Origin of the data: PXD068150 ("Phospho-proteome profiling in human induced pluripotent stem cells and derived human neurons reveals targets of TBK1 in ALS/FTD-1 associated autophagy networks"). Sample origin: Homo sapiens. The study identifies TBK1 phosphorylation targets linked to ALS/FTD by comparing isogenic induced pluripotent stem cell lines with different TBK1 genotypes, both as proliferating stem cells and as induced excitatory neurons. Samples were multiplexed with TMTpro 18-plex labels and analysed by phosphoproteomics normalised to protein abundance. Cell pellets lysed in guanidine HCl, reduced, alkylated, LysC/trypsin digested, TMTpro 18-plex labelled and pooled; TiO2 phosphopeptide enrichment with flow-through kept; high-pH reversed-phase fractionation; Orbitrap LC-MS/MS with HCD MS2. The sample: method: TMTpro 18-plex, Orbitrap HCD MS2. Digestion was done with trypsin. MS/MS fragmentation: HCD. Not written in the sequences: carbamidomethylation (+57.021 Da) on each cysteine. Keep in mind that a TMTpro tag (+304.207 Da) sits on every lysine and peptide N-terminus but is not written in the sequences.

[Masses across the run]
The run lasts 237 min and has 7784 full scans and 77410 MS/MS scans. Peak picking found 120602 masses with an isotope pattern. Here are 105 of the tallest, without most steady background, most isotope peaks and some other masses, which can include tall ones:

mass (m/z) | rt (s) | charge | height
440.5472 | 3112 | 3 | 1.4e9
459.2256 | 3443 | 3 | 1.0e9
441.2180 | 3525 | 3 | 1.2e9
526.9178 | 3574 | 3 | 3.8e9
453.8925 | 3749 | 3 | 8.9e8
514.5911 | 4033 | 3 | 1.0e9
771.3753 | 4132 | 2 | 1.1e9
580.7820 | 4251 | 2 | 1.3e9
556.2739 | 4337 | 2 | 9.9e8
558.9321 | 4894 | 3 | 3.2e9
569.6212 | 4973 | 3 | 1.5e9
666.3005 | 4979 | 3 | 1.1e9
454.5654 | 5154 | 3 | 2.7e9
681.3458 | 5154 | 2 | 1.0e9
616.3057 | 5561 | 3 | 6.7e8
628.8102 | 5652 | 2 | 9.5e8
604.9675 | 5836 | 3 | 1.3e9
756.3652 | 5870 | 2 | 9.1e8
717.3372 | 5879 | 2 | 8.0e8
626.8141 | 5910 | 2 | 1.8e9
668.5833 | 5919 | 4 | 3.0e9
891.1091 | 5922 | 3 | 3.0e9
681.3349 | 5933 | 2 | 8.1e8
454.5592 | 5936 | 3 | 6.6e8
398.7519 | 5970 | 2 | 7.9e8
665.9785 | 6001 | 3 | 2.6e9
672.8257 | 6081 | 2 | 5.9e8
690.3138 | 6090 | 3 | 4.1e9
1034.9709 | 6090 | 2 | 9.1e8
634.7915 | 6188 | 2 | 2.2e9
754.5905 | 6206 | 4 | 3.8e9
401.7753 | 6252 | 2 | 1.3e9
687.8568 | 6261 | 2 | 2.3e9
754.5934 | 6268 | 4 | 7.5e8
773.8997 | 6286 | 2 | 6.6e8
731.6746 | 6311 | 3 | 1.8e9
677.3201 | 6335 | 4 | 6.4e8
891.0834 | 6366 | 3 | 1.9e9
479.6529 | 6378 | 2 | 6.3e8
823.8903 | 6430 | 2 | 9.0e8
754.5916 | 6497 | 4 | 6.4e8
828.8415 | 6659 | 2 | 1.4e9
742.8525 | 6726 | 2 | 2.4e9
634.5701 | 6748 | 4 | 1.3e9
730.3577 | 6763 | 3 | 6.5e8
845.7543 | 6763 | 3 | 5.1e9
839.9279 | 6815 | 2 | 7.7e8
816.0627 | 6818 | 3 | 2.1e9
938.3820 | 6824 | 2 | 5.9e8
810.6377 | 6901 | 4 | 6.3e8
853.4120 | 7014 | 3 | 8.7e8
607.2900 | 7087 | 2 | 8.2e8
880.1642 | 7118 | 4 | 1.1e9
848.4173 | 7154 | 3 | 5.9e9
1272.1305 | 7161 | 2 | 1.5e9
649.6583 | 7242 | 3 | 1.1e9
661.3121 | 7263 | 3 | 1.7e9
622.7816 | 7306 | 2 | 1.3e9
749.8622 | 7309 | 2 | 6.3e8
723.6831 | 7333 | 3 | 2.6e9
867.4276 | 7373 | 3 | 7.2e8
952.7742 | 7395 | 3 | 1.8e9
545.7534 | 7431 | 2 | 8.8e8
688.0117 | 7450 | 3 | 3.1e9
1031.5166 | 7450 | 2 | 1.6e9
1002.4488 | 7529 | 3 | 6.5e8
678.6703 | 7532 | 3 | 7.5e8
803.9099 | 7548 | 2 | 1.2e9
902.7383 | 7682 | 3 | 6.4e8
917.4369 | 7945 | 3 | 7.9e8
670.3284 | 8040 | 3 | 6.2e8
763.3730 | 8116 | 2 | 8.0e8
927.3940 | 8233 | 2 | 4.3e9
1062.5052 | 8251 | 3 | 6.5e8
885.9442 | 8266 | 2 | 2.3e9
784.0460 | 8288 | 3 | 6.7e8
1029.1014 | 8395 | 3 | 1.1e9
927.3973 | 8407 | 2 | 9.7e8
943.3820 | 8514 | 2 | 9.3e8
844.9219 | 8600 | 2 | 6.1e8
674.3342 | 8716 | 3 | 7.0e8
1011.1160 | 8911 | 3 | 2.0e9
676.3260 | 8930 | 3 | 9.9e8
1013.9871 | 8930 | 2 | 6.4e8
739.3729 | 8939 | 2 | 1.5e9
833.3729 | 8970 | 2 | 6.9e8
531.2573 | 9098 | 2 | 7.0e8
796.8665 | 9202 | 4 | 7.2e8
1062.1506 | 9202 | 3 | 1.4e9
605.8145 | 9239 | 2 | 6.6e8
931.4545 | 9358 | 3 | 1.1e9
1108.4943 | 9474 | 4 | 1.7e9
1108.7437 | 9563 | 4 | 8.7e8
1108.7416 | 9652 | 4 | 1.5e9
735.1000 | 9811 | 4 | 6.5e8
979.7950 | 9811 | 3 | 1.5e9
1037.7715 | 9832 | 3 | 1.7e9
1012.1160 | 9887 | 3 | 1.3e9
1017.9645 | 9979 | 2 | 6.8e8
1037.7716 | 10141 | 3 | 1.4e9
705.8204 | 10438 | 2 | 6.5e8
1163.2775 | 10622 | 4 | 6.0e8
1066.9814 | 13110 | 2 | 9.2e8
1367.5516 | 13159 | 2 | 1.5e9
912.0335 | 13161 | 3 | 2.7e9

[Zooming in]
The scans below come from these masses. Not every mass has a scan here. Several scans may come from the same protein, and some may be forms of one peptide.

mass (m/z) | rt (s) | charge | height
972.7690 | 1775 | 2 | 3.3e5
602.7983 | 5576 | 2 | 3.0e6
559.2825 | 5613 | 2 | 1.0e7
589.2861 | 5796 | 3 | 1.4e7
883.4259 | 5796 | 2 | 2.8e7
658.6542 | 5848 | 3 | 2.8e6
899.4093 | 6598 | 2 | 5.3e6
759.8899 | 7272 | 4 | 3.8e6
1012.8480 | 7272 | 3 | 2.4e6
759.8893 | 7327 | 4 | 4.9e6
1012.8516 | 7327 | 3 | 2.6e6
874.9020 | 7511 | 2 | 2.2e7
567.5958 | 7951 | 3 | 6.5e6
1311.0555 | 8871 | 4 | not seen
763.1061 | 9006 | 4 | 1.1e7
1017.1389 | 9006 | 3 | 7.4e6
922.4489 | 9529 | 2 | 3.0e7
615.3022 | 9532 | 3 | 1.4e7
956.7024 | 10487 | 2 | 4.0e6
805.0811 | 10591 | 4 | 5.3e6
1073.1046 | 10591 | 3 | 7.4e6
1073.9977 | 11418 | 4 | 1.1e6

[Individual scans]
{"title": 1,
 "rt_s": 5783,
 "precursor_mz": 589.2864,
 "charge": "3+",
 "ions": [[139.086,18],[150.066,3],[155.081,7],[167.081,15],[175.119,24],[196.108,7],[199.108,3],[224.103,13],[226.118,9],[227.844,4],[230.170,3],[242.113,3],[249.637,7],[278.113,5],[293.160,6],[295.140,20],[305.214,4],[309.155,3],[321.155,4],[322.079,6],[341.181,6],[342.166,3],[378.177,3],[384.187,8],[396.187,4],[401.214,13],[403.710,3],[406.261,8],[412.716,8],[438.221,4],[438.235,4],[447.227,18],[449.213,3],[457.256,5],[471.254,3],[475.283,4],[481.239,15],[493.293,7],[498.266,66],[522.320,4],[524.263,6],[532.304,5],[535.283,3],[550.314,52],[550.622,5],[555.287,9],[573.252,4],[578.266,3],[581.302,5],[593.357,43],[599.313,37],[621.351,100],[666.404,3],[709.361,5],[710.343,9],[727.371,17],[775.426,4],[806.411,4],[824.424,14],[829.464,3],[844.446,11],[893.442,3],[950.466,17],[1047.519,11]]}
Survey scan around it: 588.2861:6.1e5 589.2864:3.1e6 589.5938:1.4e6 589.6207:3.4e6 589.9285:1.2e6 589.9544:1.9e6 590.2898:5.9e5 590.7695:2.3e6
Best match: TSGAPGS(+79.97)PQTPPER
Confidence: high, 99%
Other contenders: -
Source protein: Protein HEXIM2 (HEXIM2, Q96MH2)
Matched peaks: 621.351 (b4), 498.266 (y4), 550.314 (b3), 593.357 (a4), 599.313 (y5), 175.119 (y1), 447.227 (y8-H3PO4 2+), 950.466 (y9-H3PO4), 727.371 (y6), 481.239 (y4-NH3), 824.424 (y7), 401.214 (y3), 1047.519 (y10-H3PO4), 844.446 (b7-H3PO4), 226.118 (int. PQ), 710.343 (y6-NH3), 384.187 (y3-NH3), 406.261 (b1), 412.716 (y7 2+), 493.293 (b2), 249.637 (y4 2+), 155.081 (int. PG), 524.263 (y10-H3PO4 2+), 322.079 (int. PGS(+79.97)), 581.302 (y5-H2O), 709.361 (y6-H2O), 532.304 (b3-H2O), 305.214 (whole tag), 475.283 (b2-H2O), 522.320 (a3), 573.252 (y10 2+), 806.411 (y7-H2O), 775.426 (b6), 403.710 (y7-H2O 2+), 893.442 (y8-H3PO4), 199.108 (int. TP)

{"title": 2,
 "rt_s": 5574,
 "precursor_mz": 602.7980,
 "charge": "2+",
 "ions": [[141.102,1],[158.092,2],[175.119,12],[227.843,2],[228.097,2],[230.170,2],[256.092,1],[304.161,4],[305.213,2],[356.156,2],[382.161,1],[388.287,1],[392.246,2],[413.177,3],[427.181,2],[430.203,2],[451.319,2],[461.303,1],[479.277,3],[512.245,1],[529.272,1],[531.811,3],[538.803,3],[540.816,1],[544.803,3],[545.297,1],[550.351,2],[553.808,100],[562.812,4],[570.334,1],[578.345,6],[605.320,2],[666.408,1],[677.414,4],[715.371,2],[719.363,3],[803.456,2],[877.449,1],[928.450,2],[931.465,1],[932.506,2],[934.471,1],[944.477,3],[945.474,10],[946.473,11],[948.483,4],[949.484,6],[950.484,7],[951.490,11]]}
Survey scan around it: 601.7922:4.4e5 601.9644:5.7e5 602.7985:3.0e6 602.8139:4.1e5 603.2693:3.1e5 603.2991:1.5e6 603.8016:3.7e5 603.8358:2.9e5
Best match: SSVVGS(+79.97)ER
Confidence: high, 99%
Other contenders: -
Source protein: NF-kappa-B essential modulator (IKBKG, Q9Y6K9)
Matched peaks: 553.808 (p-H3PO4 2+), 175.119 (y1), 578.345 (b3), 677.414 (b4), 304.161 (y2), 479.277 (b2), 305.213 (whole tag), 803.456 (b6-H3PO4), 158.092 (y1-NH3), 550.351 (a3), 392.246 (b1), 430.203 (y4-H3PO4), 932.506 (b7-H3PO4), 715.371 (y7-H3PO4), 529.272 (y5-H3PO4)

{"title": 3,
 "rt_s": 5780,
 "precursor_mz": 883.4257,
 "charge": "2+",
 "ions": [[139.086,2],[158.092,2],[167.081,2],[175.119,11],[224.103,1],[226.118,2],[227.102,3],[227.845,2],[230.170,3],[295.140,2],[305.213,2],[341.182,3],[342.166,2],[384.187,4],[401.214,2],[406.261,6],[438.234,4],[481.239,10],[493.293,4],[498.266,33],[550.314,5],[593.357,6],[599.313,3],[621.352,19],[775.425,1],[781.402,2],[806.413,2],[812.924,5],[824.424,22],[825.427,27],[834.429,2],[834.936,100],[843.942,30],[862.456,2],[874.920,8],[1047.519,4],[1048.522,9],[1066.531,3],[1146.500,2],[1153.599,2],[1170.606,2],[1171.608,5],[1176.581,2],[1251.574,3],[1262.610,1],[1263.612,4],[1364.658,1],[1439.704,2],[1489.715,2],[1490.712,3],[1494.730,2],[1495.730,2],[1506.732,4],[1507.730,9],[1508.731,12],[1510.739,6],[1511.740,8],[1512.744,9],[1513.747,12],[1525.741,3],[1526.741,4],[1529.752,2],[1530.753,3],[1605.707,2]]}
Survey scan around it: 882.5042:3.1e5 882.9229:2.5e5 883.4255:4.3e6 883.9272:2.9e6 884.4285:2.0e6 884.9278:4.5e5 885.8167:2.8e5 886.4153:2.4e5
The same neutral mass as scan 1, at another charge and at about the same time. The peaks in common include scan 1's b3, b4, b6, y1, y3, y4, y5 and y7.
Best match: TSGAPGS(+79.97)PQTPPER
Confidence: fairly high, 95%
Other contenders: -
Source protein: Protein HEXIM2 (HEXIM2, Q96MH2)
Matched peaks: 498.266 (y4), 824.424 (y7), 621.352 (b4), 175.119 (y1), 481.239 (y4-NH3), 593.357 (a4), 406.261 (b1), 550.314 (b3), 384.187 (y3-NH3), 1047.519 (y10-H3PO4), 493.293 (b2), 599.313 (y5), 305.213 (whole tag), 226.118 (int. GAP), 806.413 (y7-H2O), 1170.606 (b10-H3PO4), 834.429 (p-H3PO4 2+), 158.092 (y1-NH3), 401.214 (y3), 775.425 (b6), 1262.610 (y13-H3PO4)

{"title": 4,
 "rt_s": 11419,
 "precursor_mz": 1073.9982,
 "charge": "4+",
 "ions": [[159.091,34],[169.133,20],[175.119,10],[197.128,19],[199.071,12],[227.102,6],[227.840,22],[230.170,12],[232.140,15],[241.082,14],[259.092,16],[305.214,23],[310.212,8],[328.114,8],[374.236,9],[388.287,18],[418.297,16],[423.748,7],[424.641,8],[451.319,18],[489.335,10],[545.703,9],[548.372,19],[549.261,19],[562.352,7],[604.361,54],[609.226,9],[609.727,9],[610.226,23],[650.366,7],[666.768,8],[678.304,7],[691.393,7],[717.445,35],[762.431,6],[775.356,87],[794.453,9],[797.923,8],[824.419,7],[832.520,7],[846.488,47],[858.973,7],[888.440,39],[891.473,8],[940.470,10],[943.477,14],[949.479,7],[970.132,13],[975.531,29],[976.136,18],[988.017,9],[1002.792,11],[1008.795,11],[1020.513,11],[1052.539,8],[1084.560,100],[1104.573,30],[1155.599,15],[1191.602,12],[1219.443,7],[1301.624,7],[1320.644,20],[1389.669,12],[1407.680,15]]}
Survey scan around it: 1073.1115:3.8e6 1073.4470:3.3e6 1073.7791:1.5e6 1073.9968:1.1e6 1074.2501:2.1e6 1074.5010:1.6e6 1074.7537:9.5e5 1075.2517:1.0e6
Best match: LADLEEESESWDNS(+79.97)EAEEEEKAPVLPESTEGR
Confidence: fairly high, 95%
Other contenders: -
Source protein: Folliculin (FLCN, Q8NFG4)
Matched peaks: 1084.560 (y10), 775.356 (y7), 604.361 (b3), 846.488 (b5), 888.440 (y8), 717.445 (b4), 159.091 (imm(W)), 1104.573 (b7), 975.531 (b6), 305.214 (whole tag), 169.133 (int. PV-CO), 1320.644 (b9), 549.261 (y5), 197.128 (int. PV), 418.297 (b1), 259.092 (int. EE), 232.140 (y2), 1407.680 (b10), 1155.599 (y11), 241.082 (int. EE-H2O), 1389.669 (b10-H2O), 1191.602 (b8), 175.119 (y1), 489.335 (b2), 988.017 (y15 2+), 794.453 (y12 2+), 310.212 (int. PVL), 1052.539 (y16 2+), 858.973 (y13 2+), 1301.624 (y21-H3PO4 2+), 678.304 (y6), 691.393 (int. EEK), 562.352 (int. EK), 762.431 (int. EEKA), 227.102 (int. PE)

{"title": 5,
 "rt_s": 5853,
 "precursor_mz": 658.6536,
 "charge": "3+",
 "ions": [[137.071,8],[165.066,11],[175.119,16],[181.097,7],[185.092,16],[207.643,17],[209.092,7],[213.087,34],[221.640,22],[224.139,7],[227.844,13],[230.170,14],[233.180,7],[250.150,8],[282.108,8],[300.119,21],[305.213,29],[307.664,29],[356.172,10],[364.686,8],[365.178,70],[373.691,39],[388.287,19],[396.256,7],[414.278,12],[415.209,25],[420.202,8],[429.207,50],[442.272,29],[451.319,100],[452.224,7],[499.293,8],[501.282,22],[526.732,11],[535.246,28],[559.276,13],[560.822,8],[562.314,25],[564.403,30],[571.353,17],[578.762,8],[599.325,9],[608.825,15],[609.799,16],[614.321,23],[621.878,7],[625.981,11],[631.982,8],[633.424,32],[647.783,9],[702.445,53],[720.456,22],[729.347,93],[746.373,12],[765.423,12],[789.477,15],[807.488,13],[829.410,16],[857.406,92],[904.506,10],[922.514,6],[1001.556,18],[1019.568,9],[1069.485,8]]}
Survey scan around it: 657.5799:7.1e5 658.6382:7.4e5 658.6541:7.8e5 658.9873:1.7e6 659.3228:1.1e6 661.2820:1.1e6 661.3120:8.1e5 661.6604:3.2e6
Best match: HGDDQPDSSS(+79.97)LK
Confidence: fairly high, 90%
Other contenders: HGDDQPDSS(+79.97)SLK (very low, 10%)
Source protein: Trafficking protein particle complex subunit 10 (TRAPPC10, P48553)
Matched peaks, taking the likeliest candidate: 451.319 (y1), 729.347 (b4), 857.406 (b5), 365.178 (b4 2+), 429.207 (b5 2+), 213.087 (int. PD), 633.424 (y3-H3PO4), 564.403 (y2), 442.272 (b1), 305.213 (whole tag), 307.664 (b3 2+), 535.246 (b7 2+), 614.321 (b3), 720.456 (y4-H3PO4), 221.640 (b1 2+), 300.119 (int. PDS), 829.410 (a5), 185.092 (int. PD-CO), 807.488 (y5-H3PO4), 559.276 (y7 2+), 414.278 (a1), 526.732 (b7-NH3 2+), 356.172 (b4-H2O 2+), 1019.568 (y7-H3PO4), 1069.485 (b7), 499.293 (b2), 250.150 (b2 2+), 282.108 (int. PDS-H2O), 578.762 (b8 2+), 420.202 (b5-H2O 2+), 922.514 (y6-H3PO4)

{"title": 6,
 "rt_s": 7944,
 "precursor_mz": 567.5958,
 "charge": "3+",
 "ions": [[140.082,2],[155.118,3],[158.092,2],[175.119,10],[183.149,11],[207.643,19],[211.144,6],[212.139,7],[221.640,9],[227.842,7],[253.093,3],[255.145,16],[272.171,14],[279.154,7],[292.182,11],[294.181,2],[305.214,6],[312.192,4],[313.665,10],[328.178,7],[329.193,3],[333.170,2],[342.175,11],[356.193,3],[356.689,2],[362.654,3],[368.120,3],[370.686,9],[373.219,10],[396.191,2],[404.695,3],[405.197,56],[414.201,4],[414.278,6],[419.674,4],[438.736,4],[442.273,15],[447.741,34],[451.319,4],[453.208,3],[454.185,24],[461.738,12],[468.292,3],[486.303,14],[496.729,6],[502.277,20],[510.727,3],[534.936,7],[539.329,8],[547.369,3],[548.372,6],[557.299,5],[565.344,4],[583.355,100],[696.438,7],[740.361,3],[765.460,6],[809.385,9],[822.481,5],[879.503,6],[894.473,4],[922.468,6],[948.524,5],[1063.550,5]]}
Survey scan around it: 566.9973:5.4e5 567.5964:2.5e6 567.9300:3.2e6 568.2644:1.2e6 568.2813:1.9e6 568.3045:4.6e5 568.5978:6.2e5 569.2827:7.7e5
Best match: HDS(+79.97)GGS(+79.97)LPLTPR
Confidence: high, 99%
Other contenders: -
Source protein: Protein HEXIM2 (HEXIM2, Q96MH2)
Matched peaks: 583.355 (y5), 454.185 (b6-H3PO4 2+), 255.145 (y2-NH3), 442.273 (b1), 486.303 (y4), 272.171 (y2), 342.175 (b4-H3PO4 2+), 292.182 (y5 2+), 183.149 (int. LP-CO), 313.665 (b3-H3PO4 2+), 373.219 (y3), 175.119 (y1), 221.640 (b1 2+), 370.686 (b5-H3PO4 2+), 279.154 (b2 2+), 696.438 (y6), 534.936 (p-H3PO4 3+), 414.278 (a1), 765.460 (y7-H3PO4), 211.144 (int. LP), 879.503 (y9-H3PO4), 305.214 (whole tag), 822.481 (y8-H3PO4), 557.299 (b2), 312.192 (int. PLT), 565.344 (y5-H2O), 419.674 (b5 2+), 356.193 (y3-NH3), 740.361 (b5-H3PO4), 510.727 (b7-H3PO4 2+), 362.654 (b3 2+), 468.292 (y4-H2O), 158.092 (y1-NH3), 294.181 (int. PLT-H2O)

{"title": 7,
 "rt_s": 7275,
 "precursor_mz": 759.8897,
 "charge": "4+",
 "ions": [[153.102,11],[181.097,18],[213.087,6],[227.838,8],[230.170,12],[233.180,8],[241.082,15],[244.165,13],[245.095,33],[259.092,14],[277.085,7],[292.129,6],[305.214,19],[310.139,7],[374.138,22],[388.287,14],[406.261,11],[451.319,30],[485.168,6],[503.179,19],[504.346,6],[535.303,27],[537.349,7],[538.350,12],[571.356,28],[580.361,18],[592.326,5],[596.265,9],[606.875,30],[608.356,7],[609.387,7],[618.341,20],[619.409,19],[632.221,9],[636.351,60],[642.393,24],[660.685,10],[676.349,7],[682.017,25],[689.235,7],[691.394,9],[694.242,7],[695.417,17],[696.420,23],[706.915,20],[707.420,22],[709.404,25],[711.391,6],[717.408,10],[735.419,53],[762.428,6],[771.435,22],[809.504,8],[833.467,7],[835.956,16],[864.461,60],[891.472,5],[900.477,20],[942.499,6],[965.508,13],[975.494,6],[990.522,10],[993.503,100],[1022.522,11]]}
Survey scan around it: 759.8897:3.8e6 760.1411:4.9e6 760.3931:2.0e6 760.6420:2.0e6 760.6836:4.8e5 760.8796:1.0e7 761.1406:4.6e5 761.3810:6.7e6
Best match: TETVEEPM(+15.99)EEEEAAKEEK
Confidence: high, 99%
Other contenders: -
Source protein: Endoplasmin (HSP90B1, P14625)
Matched peaks: 993.503 (b6), 636.351 (b3), 864.461 (b5), 735.419 (b4), 245.095 (int. PM(+15.99)), 451.319 (y1), 606.875 (y5 2+), 571.356 (y4 2+), 535.303 (b2), 682.017 (y12 3+), 709.404 (y3), 642.393 (y6 2+), 771.435 (y8 2+), 707.420 (a4), 374.138 (int. EPM(+15.99)), 618.341 (b3-H2O), 900.477 (y10 2+), 706.915 (y7 2+), 305.214 (whole tag), 503.179 (int. EEPM(+15.99)), 580.361 (y2), 835.956 (y9 2+), 241.082 (int. EE-H2O), 259.092 (int. EE), 965.508 (a6), 1022.522 (y12 2+), 406.261 (b1), 990.522 (y12-CH4SO 2+), 717.408 (b4-H2O), 691.394 (y3-H2O), 632.221 (int. PM(+15.99)EEE), 277.085 (int. M(+15.99)E), 608.356 (a3), 975.494 (b6-H2O), 762.428 (y8-H2O 2+), 504.346 (int. AK), 891.472 (y10-H2O 2+)

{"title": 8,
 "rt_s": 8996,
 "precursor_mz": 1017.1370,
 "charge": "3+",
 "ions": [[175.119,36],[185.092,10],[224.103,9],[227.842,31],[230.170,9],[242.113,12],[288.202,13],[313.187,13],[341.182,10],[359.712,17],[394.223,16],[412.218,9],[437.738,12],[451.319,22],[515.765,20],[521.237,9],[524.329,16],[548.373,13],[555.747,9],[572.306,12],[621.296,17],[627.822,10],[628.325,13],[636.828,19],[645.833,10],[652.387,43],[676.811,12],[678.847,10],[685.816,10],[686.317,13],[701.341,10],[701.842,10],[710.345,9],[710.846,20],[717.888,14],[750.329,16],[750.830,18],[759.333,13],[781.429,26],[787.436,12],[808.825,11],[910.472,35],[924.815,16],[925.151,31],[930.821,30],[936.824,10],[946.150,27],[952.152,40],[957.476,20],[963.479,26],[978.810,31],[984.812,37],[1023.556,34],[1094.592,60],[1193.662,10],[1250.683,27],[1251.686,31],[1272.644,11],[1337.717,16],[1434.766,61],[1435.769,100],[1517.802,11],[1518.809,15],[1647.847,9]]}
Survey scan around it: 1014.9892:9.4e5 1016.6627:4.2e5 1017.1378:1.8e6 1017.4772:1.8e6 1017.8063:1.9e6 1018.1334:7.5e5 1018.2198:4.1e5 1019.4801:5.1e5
Best match: RQES(+79.97)SS(+79.97)SLEM(+15.99)PSGVALEEGAHVLR
Confidence: medium, 80%
Other contenders: RQESS(+79.97)S(+79.97)SLEM(+15.99)PSGVALEEGAHVLR (very low, 5%); RQES(+79.97)S(+79.97)SSLEM(+15.99)PSGVALEEGAHVLR (very low, 5%); RQES(+79.97)SSS(+79.97)LEM(+15.99)PSGVALEEGAHVLR (very low, 5%)
Source protein: Trafficking protein particle complex subunit 10 (TRAPPC10, P48553)
Matched peaks, taking the likeliest candidate: 1435.769 (y14 13C), 1434.766 (y14), 1094.592 (y10), 652.387 (y6), 175.119 (y1), 910.472 (y8), 1023.556 (y9), 1251.686 (y12 13C), 1250.683 (y12), 781.429 (y7), 359.712 (b3 2+), 621.296 (b8-H3PO4 2+), 524.329 (y4), 1337.717 (y13), 394.223 (b4-H3PO4 2+), 1518.809 (y15-CH4SO 13C), 717.888 (y14 2+), 759.333 (b10-H3PO4 2+), 288.202 (y2), 686.317 (b9-H3PO4 2+ 13C), 787.436 (b4-H3PO4), 437.738 (b5-H3PO4 2+), 242.113 (int. PSG), 1517.802 (y15-CH4SO), 341.182 (int. PSGV), 1193.662 (y11), 685.816 (b9-H3PO4 2+), 224.103 (int. PSG-H2O), 521.237 (b6-H3PO4 2+), 412.218 (int. PSGVA)

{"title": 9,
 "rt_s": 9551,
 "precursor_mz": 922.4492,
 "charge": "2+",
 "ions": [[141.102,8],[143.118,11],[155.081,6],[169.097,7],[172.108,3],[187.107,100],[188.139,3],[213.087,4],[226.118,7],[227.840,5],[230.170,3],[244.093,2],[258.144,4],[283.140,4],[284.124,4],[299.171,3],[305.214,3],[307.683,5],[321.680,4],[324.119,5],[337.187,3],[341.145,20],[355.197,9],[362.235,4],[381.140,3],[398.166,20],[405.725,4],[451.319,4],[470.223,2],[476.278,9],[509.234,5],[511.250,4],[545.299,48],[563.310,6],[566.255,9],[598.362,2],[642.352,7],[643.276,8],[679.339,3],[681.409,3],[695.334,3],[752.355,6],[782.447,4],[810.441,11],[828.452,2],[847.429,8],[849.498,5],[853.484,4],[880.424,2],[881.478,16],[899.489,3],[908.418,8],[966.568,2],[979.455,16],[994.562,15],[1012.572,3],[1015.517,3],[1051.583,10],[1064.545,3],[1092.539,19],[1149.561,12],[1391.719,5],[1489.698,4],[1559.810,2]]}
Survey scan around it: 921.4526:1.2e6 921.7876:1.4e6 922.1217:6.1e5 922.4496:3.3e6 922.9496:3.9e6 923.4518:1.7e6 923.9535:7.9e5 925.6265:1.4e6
Best match: GNS(+79.97)PPAALGPQDPAPA
Confidence: high, 99%
Other contenders: -
Source protein: E3 ubiquitin-protein ligase CBL-C (CBLC, Q9ULV8)
Matched peaks: 187.107 (y2), 545.299 (b3-H3PO4), 341.145 (int. PQD), 398.166 (int. GPQD), 1092.539 (b8), 881.478 (b7-H3PO4), 979.455 (b7), 994.562 (b8-H3PO4), 1149.561 (b9), 810.441 (b6-H3PO4), 1051.583 (b9-H3PO4), 476.278 (b2), 355.197 (y4), 847.429 (y9-H2O), 643.276 (b3), 908.418 (b6), 169.097 (y2-H2O), 226.118 (int. PQ), 642.352 (b4-H3PO4), 155.081 (int. GP), 752.355 (y8), 1391.719 (b12-H3PO4), 509.234 (int. PQDPA), 258.144 (y3), 362.235 (b1), 1489.698 (b12), 284.124 (int. DPA), 283.140 (int. GPQ), 213.087 (int. DP), 695.334 (y7), 1064.545 (a8), 337.187 (y4-H2O), 305.214 (whole tag), 880.424 (a6), 244.093 (int. QD), 1559.810 (b14-H3PO4), 470.223 (y5)

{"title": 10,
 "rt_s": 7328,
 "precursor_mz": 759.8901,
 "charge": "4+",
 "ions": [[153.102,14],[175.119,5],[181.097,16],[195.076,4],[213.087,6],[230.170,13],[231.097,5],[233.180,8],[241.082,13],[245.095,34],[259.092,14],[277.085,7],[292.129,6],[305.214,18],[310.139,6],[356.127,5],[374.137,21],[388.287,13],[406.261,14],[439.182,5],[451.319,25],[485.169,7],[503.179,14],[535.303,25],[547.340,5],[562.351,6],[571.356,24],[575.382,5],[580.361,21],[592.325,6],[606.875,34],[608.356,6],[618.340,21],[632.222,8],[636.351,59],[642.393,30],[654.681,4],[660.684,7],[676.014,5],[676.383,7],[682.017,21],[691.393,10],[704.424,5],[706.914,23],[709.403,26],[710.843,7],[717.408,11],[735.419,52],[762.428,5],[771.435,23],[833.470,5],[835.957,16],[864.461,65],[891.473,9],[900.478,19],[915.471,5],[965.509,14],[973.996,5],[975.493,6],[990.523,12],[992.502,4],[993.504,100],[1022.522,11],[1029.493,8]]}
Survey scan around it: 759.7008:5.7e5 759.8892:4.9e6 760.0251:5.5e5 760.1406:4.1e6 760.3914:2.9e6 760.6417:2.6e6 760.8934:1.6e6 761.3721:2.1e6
The same precursor as scan 7. The peaks in common include that scan's y5 2+, y6 2+, y7 2+, y8 2+, y9 2+, y10 2+, y12 2+ and y12 3+.
Best match: TETVEEPM(+15.99)EEEEAAKEEK
Confidence: high, 99%
Other contenders: -
Source protein: Endoplasmin (HSP90B1, P14625)
Matched peaks: 993.504 (b6), 864.461 (b5), 636.351 (b3), 735.419 (b4), 606.875 (y5 2+), 245.095 (int. PM(+15.99)), 642.393 (y6 2+), 709.403 (y3), 535.303 (b2), 451.319 (y1), 571.356 (y4 2+), 771.435 (y8 2+), 706.914 (y7 2+), 618.340 (b3-H2O), 374.137 (int. EPM(+15.99)), 580.361 (y2), 682.017 (y12 3+), 900.478 (y10 2+), 305.214 (whole tag), 835.957 (y9 2+), 965.509 (a6), 406.261 (b1), 503.179 (int. EEPM(+15.99)), 259.092 (int. EE), 241.082 (int. EE-H2O), 990.523 (y12-CH4SO 2+), 717.408 (b4-H2O), 1022.522 (y12 2+), 691.393 (y3-H2O), 891.473 (y10-H2O 2+), 632.222 (int. PM(+15.99)EEE), 277.085 (int. M(+15.99)E), 608.356 (a3), 213.087 (int. ET-H2O), 975.493 (b6-H2O), 562.351 (y2-H2O), 356.127 (int. EPM(+15.99)-H2O), 973.996 (y11 2+), 762.428 (y8-H2O 2+), 704.424 (int. EAAK), 231.097 (int. ET), 575.382 (int. AAK)

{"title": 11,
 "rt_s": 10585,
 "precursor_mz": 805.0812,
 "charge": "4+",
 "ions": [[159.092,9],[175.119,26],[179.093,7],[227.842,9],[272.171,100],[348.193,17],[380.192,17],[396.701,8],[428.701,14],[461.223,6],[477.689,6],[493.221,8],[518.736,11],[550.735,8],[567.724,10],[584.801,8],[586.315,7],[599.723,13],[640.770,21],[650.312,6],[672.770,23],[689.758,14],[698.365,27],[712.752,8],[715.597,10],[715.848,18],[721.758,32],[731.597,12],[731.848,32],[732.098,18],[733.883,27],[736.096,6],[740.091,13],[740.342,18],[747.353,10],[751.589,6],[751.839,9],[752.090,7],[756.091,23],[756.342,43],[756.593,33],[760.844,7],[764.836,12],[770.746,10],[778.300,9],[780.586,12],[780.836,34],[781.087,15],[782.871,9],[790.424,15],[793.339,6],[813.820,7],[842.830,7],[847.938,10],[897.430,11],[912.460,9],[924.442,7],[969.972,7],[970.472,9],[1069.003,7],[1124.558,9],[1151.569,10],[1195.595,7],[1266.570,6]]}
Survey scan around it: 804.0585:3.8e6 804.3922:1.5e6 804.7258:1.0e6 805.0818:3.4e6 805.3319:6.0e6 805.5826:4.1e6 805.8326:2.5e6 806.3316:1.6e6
Best match: M(+15.99)ES(+79.97)HS(+79.97)EDEDLAGAVGGLGWNSRS(+79.97)PR
Confidence: fairly high, 90%
Other contenders: M(+15.99)ES(+79.97)HS(+79.97)EDEDLAGAVGGLGWNS(+79.97)RSPR (very low, 10%)
Source protein: Protein HEXIM2 (HEXIM2, Q96MH2)
Matched peaks, taking the likeliest candidate: 272.171 (y2), 780.836 (p-H3PO4 4+ 13C), 721.758 (b9-H3PO4 2+), 733.883 (y15-H3PO4 2+), 698.365 (y6-H3PO4), 175.119 (y1), 781.087 (p-H3PO4 4+ 13C2), 790.424 (y16-H3PO4 2+), 599.723 (b7-H3PO4 2+), 780.586 (p-H3PO4 4+), 770.746 (b9 2+), 847.938 (y17-H3PO4 2+), 747.353 (y14 2+), 159.092 (imm(W)), 970.472 (y19-H3PO4 2+ 13C), 778.300 (b10-H3PO4 2+), 782.871 (y15 2+), 912.460 (y18-H3PO4 2+), 584.801 (y11-H3PO4 2+), 813.820 (b11-H3PO4 2+), 969.972 (y19-H3PO4 2+), 650.312 (b3-H3PO4), 1266.570 (y11), 477.689 (b5-H3PO4 2+)

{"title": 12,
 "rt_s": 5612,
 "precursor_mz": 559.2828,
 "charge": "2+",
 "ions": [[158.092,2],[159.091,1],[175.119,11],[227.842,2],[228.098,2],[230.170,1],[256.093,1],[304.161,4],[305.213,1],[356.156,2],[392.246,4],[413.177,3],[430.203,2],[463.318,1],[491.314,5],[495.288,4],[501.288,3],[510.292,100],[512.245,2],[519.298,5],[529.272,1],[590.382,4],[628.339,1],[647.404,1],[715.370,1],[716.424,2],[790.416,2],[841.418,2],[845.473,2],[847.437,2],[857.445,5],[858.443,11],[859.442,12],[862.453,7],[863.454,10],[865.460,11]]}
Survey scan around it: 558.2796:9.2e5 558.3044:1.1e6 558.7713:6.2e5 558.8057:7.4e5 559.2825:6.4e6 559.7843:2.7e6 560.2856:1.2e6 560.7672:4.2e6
Relative to scan 2, the neutral mass is about 87.03 Da lighter. The peaks in common include scan 2's b1, y1 and y2. Shifted by that mass: that scan's b3 to 491.314 (b2 here), b4 to 590.382 (b3 here).
Best match: SVVGS(+79.97)ER
Confidence: fairly high, 95%
Other contenders: -
Source protein: NF-kappa-B essential modulator (IKBKG, Q9Y6K9) (or a close relative)
Matched peaks: 510.292 (p-H3PO4 2+), 175.119 (y1), 491.314 (b2), 304.161 (y2), 590.382 (b3), 392.246 (b1), 158.092 (y1-NH3), 845.473 (b6-H3PO4), 716.424 (b5-H3PO4), 430.203 (y4-H3PO4), 529.272 (y5-H3PO4), 628.339 (y6-H3PO4), 647.404 (b4), 463.318 (a2), 305.213 (whole tag)

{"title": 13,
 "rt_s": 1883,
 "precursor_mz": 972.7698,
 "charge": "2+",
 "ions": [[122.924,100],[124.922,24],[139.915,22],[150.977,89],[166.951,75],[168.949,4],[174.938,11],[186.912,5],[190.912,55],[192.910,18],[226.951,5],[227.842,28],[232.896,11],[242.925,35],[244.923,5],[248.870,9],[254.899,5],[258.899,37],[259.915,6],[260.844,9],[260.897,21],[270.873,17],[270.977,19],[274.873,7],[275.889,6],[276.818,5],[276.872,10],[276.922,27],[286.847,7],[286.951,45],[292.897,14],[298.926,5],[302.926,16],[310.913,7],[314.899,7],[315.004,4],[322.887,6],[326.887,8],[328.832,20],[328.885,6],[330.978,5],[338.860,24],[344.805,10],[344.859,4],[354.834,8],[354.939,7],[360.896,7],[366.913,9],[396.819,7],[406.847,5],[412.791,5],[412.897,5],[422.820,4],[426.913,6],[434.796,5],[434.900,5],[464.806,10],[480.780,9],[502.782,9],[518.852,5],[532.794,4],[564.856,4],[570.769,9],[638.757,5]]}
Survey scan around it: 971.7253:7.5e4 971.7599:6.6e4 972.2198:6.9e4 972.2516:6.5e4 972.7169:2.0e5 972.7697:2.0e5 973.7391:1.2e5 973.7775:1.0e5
Best match: no confident match

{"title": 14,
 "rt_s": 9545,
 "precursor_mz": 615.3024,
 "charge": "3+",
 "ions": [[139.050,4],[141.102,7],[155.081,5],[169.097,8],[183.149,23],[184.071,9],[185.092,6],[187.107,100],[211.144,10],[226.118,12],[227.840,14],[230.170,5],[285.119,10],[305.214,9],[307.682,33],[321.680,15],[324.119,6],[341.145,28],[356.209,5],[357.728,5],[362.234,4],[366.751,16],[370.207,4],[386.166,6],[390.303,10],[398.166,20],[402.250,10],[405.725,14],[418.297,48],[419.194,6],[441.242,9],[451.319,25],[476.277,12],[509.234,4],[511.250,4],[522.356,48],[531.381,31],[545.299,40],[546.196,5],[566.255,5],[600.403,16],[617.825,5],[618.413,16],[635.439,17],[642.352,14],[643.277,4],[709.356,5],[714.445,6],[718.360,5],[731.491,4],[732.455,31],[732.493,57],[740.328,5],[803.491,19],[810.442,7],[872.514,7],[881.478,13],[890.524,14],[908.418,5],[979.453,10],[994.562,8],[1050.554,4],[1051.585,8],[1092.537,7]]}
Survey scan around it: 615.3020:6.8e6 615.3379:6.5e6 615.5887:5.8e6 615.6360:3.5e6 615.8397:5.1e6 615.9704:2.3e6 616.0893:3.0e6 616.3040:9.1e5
Same neutral mass as scan 9, in a different charge state and at about the same time. Shared peaks include scan 9's b1, b2, b3, b6, b7, b8 and y2.
Best match: GNS(+79.97)PPAALGPQDPAPA
Confidence: high, 99%
Other contenders: -
Source protein: E3 ubiquitin-protein ligase CBL-C (CBLC, Q9ULV8)
Matched peaks: 187.107 (y2), 545.299 (b3-H3PO4), 341.145 (int. PQD), 398.166 (int. GPQD), 642.352 (b4-H3PO4), 881.478 (b7-H3PO4), 476.277 (b2), 979.453 (b7), 305.214 (whole tag), 994.562 (b8-H3PO4), 169.097 (y2-H2O), 1051.585 (b9-H3PO4), 1092.537 (b8), 810.442 (b6-H3PO4), 740.328 (b4), 908.418 (b6), 509.234 (int. PQDPA), 643.277 (b3), 362.234 (b1)

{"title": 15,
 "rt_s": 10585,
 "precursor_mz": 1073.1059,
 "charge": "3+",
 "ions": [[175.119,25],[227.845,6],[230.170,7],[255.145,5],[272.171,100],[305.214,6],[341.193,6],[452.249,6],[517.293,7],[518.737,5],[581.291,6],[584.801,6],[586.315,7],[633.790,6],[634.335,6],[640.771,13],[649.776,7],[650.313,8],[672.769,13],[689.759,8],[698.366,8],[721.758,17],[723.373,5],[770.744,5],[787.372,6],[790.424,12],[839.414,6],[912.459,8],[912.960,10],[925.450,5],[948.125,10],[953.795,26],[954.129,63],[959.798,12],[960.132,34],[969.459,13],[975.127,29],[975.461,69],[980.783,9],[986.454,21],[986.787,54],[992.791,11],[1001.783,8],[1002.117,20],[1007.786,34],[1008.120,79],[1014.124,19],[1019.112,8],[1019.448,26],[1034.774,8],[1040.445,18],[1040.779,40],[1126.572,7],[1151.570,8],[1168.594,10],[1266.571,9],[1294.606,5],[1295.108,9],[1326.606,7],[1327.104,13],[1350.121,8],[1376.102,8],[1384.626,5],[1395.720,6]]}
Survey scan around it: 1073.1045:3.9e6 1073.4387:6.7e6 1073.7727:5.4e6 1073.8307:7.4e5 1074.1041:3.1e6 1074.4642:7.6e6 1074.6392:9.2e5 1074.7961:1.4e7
The same neutral mass as scan 11, in a different charge state and at about the same time. The peaks in common include scan 11's b9 2+, y1, y2 and y11.
Best match: M(+15.99)ES(+79.97)HS(+79.97)EDEDLAGAVGGLGWNSRS(+79.97)PR
Confidence: fairly high, 95%
Other contenders: -
Source protein: Protein HEXIM2 (HEXIM2, Q96MH2)
Matched peaks: 272.171 (y2), 1040.779 (p-H3PO4 3+ 13C), 175.119 (y1), 1040.445 (p-H3PO4 3+), 721.758 (b9-H3PO4 2+), 790.424 (y16-H3PO4 2+), 912.960 (y18-H3PO4 2+ 13C), 1168.594 (y11-H3PO4), 1266.571 (y11), 698.366 (y6-H3PO4), 912.459 (y18-H3PO4 2+), 650.313 (b3-H3PO4), 517.293 (b2-CH4SO), 452.249 (b1), 584.801 (y11-H3PO4 2+), 341.193 (y3-H3PO4), 305.214 (whole tag), 581.291 (b2), 633.790 (y11 2+), 634.335 (y12-H3PO4 2+), 787.372 (b4-H3PO4), 839.414 (y16 2+), 1395.720 (y14-H3PO4), 255.145 (y2-NH3), 770.744 (b9 2+)

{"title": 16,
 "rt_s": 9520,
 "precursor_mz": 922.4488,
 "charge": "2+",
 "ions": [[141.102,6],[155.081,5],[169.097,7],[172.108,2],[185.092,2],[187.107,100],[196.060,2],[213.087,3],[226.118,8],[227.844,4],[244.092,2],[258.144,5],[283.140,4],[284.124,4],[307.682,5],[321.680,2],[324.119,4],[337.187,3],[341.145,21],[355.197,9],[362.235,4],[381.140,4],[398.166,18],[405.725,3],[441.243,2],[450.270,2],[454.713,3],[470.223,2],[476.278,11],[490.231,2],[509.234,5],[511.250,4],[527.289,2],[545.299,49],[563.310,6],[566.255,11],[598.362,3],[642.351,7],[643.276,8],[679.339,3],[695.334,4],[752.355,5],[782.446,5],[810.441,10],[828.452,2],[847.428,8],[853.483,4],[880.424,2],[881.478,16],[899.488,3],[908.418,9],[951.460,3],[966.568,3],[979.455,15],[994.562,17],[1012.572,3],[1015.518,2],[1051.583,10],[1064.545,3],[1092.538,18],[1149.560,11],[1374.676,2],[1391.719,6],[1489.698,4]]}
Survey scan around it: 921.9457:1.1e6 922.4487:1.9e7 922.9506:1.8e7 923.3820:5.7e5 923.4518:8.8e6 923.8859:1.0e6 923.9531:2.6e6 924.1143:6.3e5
The same precursor as scan 9. Shared peaks include that scan's b9, b12, y2, y3, y4, y5, y7 and y8.
Best match: GNS(+79.97)PPAALGPQDPAPA
Confidence: high, 99%
Other contenders: -
Source protein: E3 ubiquitin-protein ligase CBL-C (CBLC, Q9ULV8)
Matched peaks: 187.107 (y2), 545.299 (b3-H3PO4), 341.145 (int. PQD), 398.166 (int. GPQD), 1092.538 (b8), 994.562 (b8-H3PO4), 881.478 (b7-H3PO4), 979.455 (b7), 476.278 (b2), 1149.560 (b9), 810.441 (b6-H3PO4), 1051.583 (b9-H3PO4), 355.197 (y4), 908.418 (b6), 226.118 (int. PQ), 847.428 (y9-H2O), 643.276 (b3), 642.351 (b4-H3PO4), 169.097 (y2-H2O), 1391.719 (b12-H3PO4), 752.355 (y8), 155.081 (int. GP), 258.144 (y3), 509.234 (int. PQDPA), 362.235 (b1), 1489.698 (b12), 283.140 (int. GPQ), 695.334 (y7), 284.124 (int. DPA), 1064.545 (a8), 337.187 (y4-H2O), 213.087 (int. DP), 951.460 (a7), 880.424 (a6), 450.270 (int. PPAAL), 244.092 (int. QD), 470.223 (y5), 1374.676 (b11), 185.092 (int. DP-CO)

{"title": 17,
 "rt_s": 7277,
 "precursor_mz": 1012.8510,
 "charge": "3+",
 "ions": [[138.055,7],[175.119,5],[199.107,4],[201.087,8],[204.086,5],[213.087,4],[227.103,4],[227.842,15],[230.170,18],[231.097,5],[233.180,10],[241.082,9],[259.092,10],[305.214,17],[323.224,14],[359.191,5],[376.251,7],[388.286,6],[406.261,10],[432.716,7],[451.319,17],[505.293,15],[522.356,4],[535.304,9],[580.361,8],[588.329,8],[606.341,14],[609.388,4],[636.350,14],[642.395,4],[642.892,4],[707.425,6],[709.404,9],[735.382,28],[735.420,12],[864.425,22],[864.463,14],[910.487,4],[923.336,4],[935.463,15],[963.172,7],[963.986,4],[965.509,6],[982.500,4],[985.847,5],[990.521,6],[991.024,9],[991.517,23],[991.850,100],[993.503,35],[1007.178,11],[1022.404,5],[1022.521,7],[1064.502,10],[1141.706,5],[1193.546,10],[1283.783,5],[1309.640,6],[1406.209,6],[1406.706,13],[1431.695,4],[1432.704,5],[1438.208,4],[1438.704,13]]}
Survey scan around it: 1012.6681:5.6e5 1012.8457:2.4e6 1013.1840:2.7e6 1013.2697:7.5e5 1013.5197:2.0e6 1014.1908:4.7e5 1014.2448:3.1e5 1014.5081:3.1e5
The same neutral mass as scan 10, at another charge. Recurring here: that scan's b4, b5, b6, y1, y2, y3, y6 2+ and y12 2+.
Best match: TETVEEPM(+15.99)EEEEAAKEEK
Confidence: high, 99%
Other contenders: -
Source protein: Endoplasmin (HSP90B1, P14625)
Matched peaks: 993.503 (b6), 991.517 (p-CH4SO 3+), 305.214 (whole tag), 451.319 (y1), 636.350 (b3), 864.463 (b5), 735.420 (b4), 1007.178 (p-NH3 3+), 406.261 (b1), 535.304 (b2), 991.024 (y12-CH4SO 2+ 13C), 709.404 (y3), 580.361 (y2), 1022.521 (y12 2+), 707.425 (a4), 965.509 (a6), 990.521 (y12-CH4SO 2+), 1283.783 (y6), 1141.706 (y4), 642.892 (y6 2+ 13C), 642.395 (y6 2+)

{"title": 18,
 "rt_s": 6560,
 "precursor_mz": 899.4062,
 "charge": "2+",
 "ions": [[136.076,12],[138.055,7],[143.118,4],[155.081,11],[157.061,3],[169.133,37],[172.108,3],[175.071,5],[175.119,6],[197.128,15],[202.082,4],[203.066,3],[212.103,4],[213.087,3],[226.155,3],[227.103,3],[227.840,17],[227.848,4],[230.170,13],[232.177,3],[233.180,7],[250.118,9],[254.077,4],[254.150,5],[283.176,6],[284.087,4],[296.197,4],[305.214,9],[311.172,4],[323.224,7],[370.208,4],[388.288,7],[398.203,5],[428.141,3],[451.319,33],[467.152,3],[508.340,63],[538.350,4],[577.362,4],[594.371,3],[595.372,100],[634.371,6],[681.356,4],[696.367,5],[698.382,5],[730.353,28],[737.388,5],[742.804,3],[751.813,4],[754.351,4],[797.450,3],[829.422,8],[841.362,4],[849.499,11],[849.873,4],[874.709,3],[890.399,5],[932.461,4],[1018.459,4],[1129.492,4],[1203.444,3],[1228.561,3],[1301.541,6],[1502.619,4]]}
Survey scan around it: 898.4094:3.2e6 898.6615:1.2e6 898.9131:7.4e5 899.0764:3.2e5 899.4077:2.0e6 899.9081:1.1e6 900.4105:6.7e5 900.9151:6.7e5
Best match: unknown

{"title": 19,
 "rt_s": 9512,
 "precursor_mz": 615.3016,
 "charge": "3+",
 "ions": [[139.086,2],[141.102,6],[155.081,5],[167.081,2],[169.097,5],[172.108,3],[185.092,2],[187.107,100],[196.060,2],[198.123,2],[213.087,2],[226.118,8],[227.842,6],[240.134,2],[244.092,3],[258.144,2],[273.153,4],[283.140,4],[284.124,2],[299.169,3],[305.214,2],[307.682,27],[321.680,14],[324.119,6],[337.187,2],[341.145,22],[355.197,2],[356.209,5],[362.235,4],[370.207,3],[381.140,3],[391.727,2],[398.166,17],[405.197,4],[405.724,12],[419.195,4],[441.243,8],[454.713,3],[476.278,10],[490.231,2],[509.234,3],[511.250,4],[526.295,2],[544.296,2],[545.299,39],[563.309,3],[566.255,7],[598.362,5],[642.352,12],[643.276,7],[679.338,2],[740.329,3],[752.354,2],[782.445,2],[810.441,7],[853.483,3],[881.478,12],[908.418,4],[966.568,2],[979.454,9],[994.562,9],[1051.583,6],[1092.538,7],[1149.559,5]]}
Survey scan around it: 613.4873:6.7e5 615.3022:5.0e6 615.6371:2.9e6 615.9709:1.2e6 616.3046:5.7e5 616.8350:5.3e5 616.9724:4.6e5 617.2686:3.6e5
The same neutral mass as scan 16, at another charge and at about the same time. The peaks in common include that scan's b6, b7, b8, b9, y2, y3, y4 and y8.
Best match: GNS(+79.97)PPAALGPQDPAPA
Confidence: high, 99%
Other contenders: -
Source protein: E3 ubiquitin-protein ligase CBL-C (CBLC, Q9ULV8)
Matched peaks: 187.107 (y2), 545.299 (b3-H3PO4), 341.145 (int. PQD), 398.166 (int. GPQD), 642.352 (b4-H3PO4), 881.478 (b7-H3PO4), 476.278 (b2), 994.562 (b8-H3PO4), 979.454 (b7), 226.118 (int. PQ), 1092.538 (b8), 643.276 (b3), 810.441 (b6-H3PO4), 1051.583 (b9-H3PO4), 169.097 (y2-H2O), 155.081 (int. GP), 1149.559 (b9), 908.418 (b6), 283.140 (int. GPQ), 362.235 (b1), 509.234 (int. PQDPA), 244.092 (int. QD), 740.329 (b4), 213.087 (int. DP), 355.197 (y4), 198.123 (int. PQ-CO), 752.354 (y8), 284.124 (int. DPA), 185.092 (int. DP-CO), 337.187 (y4-H2O), 240.134 (y3-H2O), 258.144 (y3), 305.214 (whole tag)

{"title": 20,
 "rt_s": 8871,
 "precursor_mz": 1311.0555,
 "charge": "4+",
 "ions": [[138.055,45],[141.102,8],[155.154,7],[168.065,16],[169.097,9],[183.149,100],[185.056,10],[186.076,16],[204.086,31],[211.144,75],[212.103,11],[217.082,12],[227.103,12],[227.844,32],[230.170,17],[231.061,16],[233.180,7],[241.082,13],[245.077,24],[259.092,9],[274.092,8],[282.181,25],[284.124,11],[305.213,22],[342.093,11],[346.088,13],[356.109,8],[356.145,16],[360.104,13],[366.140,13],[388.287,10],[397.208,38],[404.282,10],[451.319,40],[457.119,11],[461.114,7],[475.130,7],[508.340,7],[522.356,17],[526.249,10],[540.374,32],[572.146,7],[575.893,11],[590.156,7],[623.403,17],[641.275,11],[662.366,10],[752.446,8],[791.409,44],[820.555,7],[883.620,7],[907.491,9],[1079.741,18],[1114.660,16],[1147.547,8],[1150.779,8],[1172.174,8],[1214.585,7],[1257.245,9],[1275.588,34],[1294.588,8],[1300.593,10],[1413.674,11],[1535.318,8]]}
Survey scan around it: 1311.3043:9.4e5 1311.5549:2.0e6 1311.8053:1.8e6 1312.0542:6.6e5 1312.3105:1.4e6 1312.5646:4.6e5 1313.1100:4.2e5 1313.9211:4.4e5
Best match: VEEEPEEEPEETAEDTTEDTEQDEDEEM(+15.99)DVGTDEEEETAK
Confidence: low, 60%
Other contenders: anything else (low, 40%)
Source protein: Endoplasmin (HSP90B1, P14625), if the peptide is right
Matched peaks: 791.409 (b4), 451.319 (y1), 1275.588 (b8), 305.213 (whole tag), 623.403 (y3), 522.356 (y2), 662.366 (b3), 404.282 (b1), 752.446 (y4)

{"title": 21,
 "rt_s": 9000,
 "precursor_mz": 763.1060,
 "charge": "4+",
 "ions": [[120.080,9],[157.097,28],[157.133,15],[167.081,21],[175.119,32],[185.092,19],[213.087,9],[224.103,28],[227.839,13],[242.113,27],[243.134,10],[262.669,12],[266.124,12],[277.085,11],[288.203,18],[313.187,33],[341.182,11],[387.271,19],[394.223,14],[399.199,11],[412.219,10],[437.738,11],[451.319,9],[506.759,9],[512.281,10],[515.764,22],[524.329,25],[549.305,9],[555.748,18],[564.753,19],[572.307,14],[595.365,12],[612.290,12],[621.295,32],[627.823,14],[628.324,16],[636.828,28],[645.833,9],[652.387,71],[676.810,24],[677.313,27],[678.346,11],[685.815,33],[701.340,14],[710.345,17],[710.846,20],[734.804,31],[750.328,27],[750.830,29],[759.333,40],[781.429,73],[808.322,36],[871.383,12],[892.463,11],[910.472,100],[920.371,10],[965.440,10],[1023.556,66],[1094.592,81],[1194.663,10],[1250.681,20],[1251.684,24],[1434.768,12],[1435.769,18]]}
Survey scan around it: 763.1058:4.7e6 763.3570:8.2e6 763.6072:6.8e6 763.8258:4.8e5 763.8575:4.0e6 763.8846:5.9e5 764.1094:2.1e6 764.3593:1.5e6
Best match: RQES(+79.97)SSS(+79.97)LEM(+15.99)PSGVALEEGAHVLR
Confidence: low, 60%
Other contenders: RQES(+79.97)SS(+79.97)SLEM(+15.99)PSGVALEEGAHVLR (very low, 25%); RQESS(+79.97)SS(+79.97)LEM(+15.99)PSGVALEEGAHVLR (very low, 5%)
Source protein: Trafficking protein particle complex subunit 10 (TRAPPC10, P48553)
Matched peaks, taking the likeliest candidate: 910.472 (y8), 1094.592 (y10), 781.429 (y7), 652.387 (y6), 1023.556 (y9), 759.333 (b10-H3PO4 2+), 808.322 (b10 2+), 685.815 (b9-H3PO4 2+), 621.295 (b8-H3PO4 2+), 175.119 (y1), 734.804 (b9 2+), 157.097 (int. GV), 224.103 (int. PSG-H2O), 242.113 (int. PSG), 524.329 (y4), 1251.684 (y12 13C), 167.081 (int. PS-H2O), 1250.681 (y12), 185.092 (int. PS), 564.753 (b7-H3PO4 2+), 387.271 (y3), 288.203 (y2), 1435.769 (y14 13C), 394.223 (b4-H3PO4 2+), 266.124 (int. GAH), 1434.768 (y14), 595.365 (y5), 262.669 (y4 2+), 437.738 (b5-H3PO4 2+), 341.182 (int. PSGV), 277.085 (int. EM(+15.99)), 892.463 (y8-H2O), 512.281 (y9 2+), 243.134 (int. LE), 412.219 (int. PSGVA)

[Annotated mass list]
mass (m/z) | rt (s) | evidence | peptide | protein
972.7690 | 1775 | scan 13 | unassigned | -
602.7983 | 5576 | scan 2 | SSVVGS(+79.97)ER | IKBKG
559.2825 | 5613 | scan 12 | SVVGS(+79.97)ER | IKBKG (or a close relative)
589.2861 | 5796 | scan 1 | TSGAPGS(+79.97)PQTPPER | HEXIM2
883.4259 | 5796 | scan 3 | TSGAPGS(+79.97)PQTPPER | HEXIM2
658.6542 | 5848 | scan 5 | HGDDQPDSSS(+79.97)LK (site uncertain) | TRAPPC10
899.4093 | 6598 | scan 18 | unassigned | -
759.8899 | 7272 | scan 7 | TETVEEPM(+15.99)EEEEAAKEEK | HSP90B1
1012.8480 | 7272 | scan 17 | TETVEEPM(+15.99)EEEEAAKEEK | HSP90B1
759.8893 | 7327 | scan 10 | TETVEEPM(+15.99)EEEEAAKEEK | HSP90B1
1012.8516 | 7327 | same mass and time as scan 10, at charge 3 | TETVEEPM(+15.99)EEEEAAKEEK | HSP90B1
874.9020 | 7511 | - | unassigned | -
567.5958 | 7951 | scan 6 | HDS(+79.97)GGS(+79.97)LPLTPR | HEXIM2
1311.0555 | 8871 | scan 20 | VEEEPEEEPEETAEDTTEDTEQDEDEEM(+15.99)DVGTDEEEETAK (uncertain) | HSP90B1, if the peptide is right
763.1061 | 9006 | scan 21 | RQES(+79.97)SSS(+79.97)LEM(+15.99)PSGVALEEGAHVLR (site uncertain) | TRAPPC10
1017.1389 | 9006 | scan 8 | RQES(+79.97)SS(+79.97)SLEM(+15.99)PSGVALEEGAHVLR (site uncertain) | TRAPPC10
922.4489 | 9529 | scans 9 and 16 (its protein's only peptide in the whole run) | GNS(+79.97)PPAALGPQDPAPA | CBLC (rests on one peptide)
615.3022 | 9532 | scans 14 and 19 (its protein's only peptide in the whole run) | GNS(+79.97)PPAALGPQDPAPA | CBLC (rests on one peptide)
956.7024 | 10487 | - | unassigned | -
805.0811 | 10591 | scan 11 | M(+15.99)ES(+79.97)HS(+79.97)EDEDLAGAVGGLGWNSRS(+79.97)PR (site uncertain) | HEXIM2
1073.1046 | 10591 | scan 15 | M(+15.99)ES(+79.97)HS(+79.97)EDEDLAGAVGGLGWNSRS(+79.97)PR | HEXIM2
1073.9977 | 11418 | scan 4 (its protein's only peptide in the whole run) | LADLEEESESWDNS(+79.97)EAEEEEKAPVLPESTEGR | FLCN (rests on one peptide)

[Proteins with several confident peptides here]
- Scans 1, 3, 6, 11 and 15: 3 peptides of Protein HEXIM2 (HEXIM2, Q96MH2). These scans cover residues 23-73 of its 286 residues.
- Scans 2 and 12: 2 peptides of NF-kappa-B essential modulator (IKBKG, Q9Y6K9). These scans cover residues 247-254 of its 419 residues. 1 of the peptides could also come from a close relative.
- Scans 5, 8 and 21: 2 peptides of Trafficking protein particle complex subunit 10 (TRAPPC10, P48553). These scans cover residues 705-728 and 1194-1205 of its 1259 residues.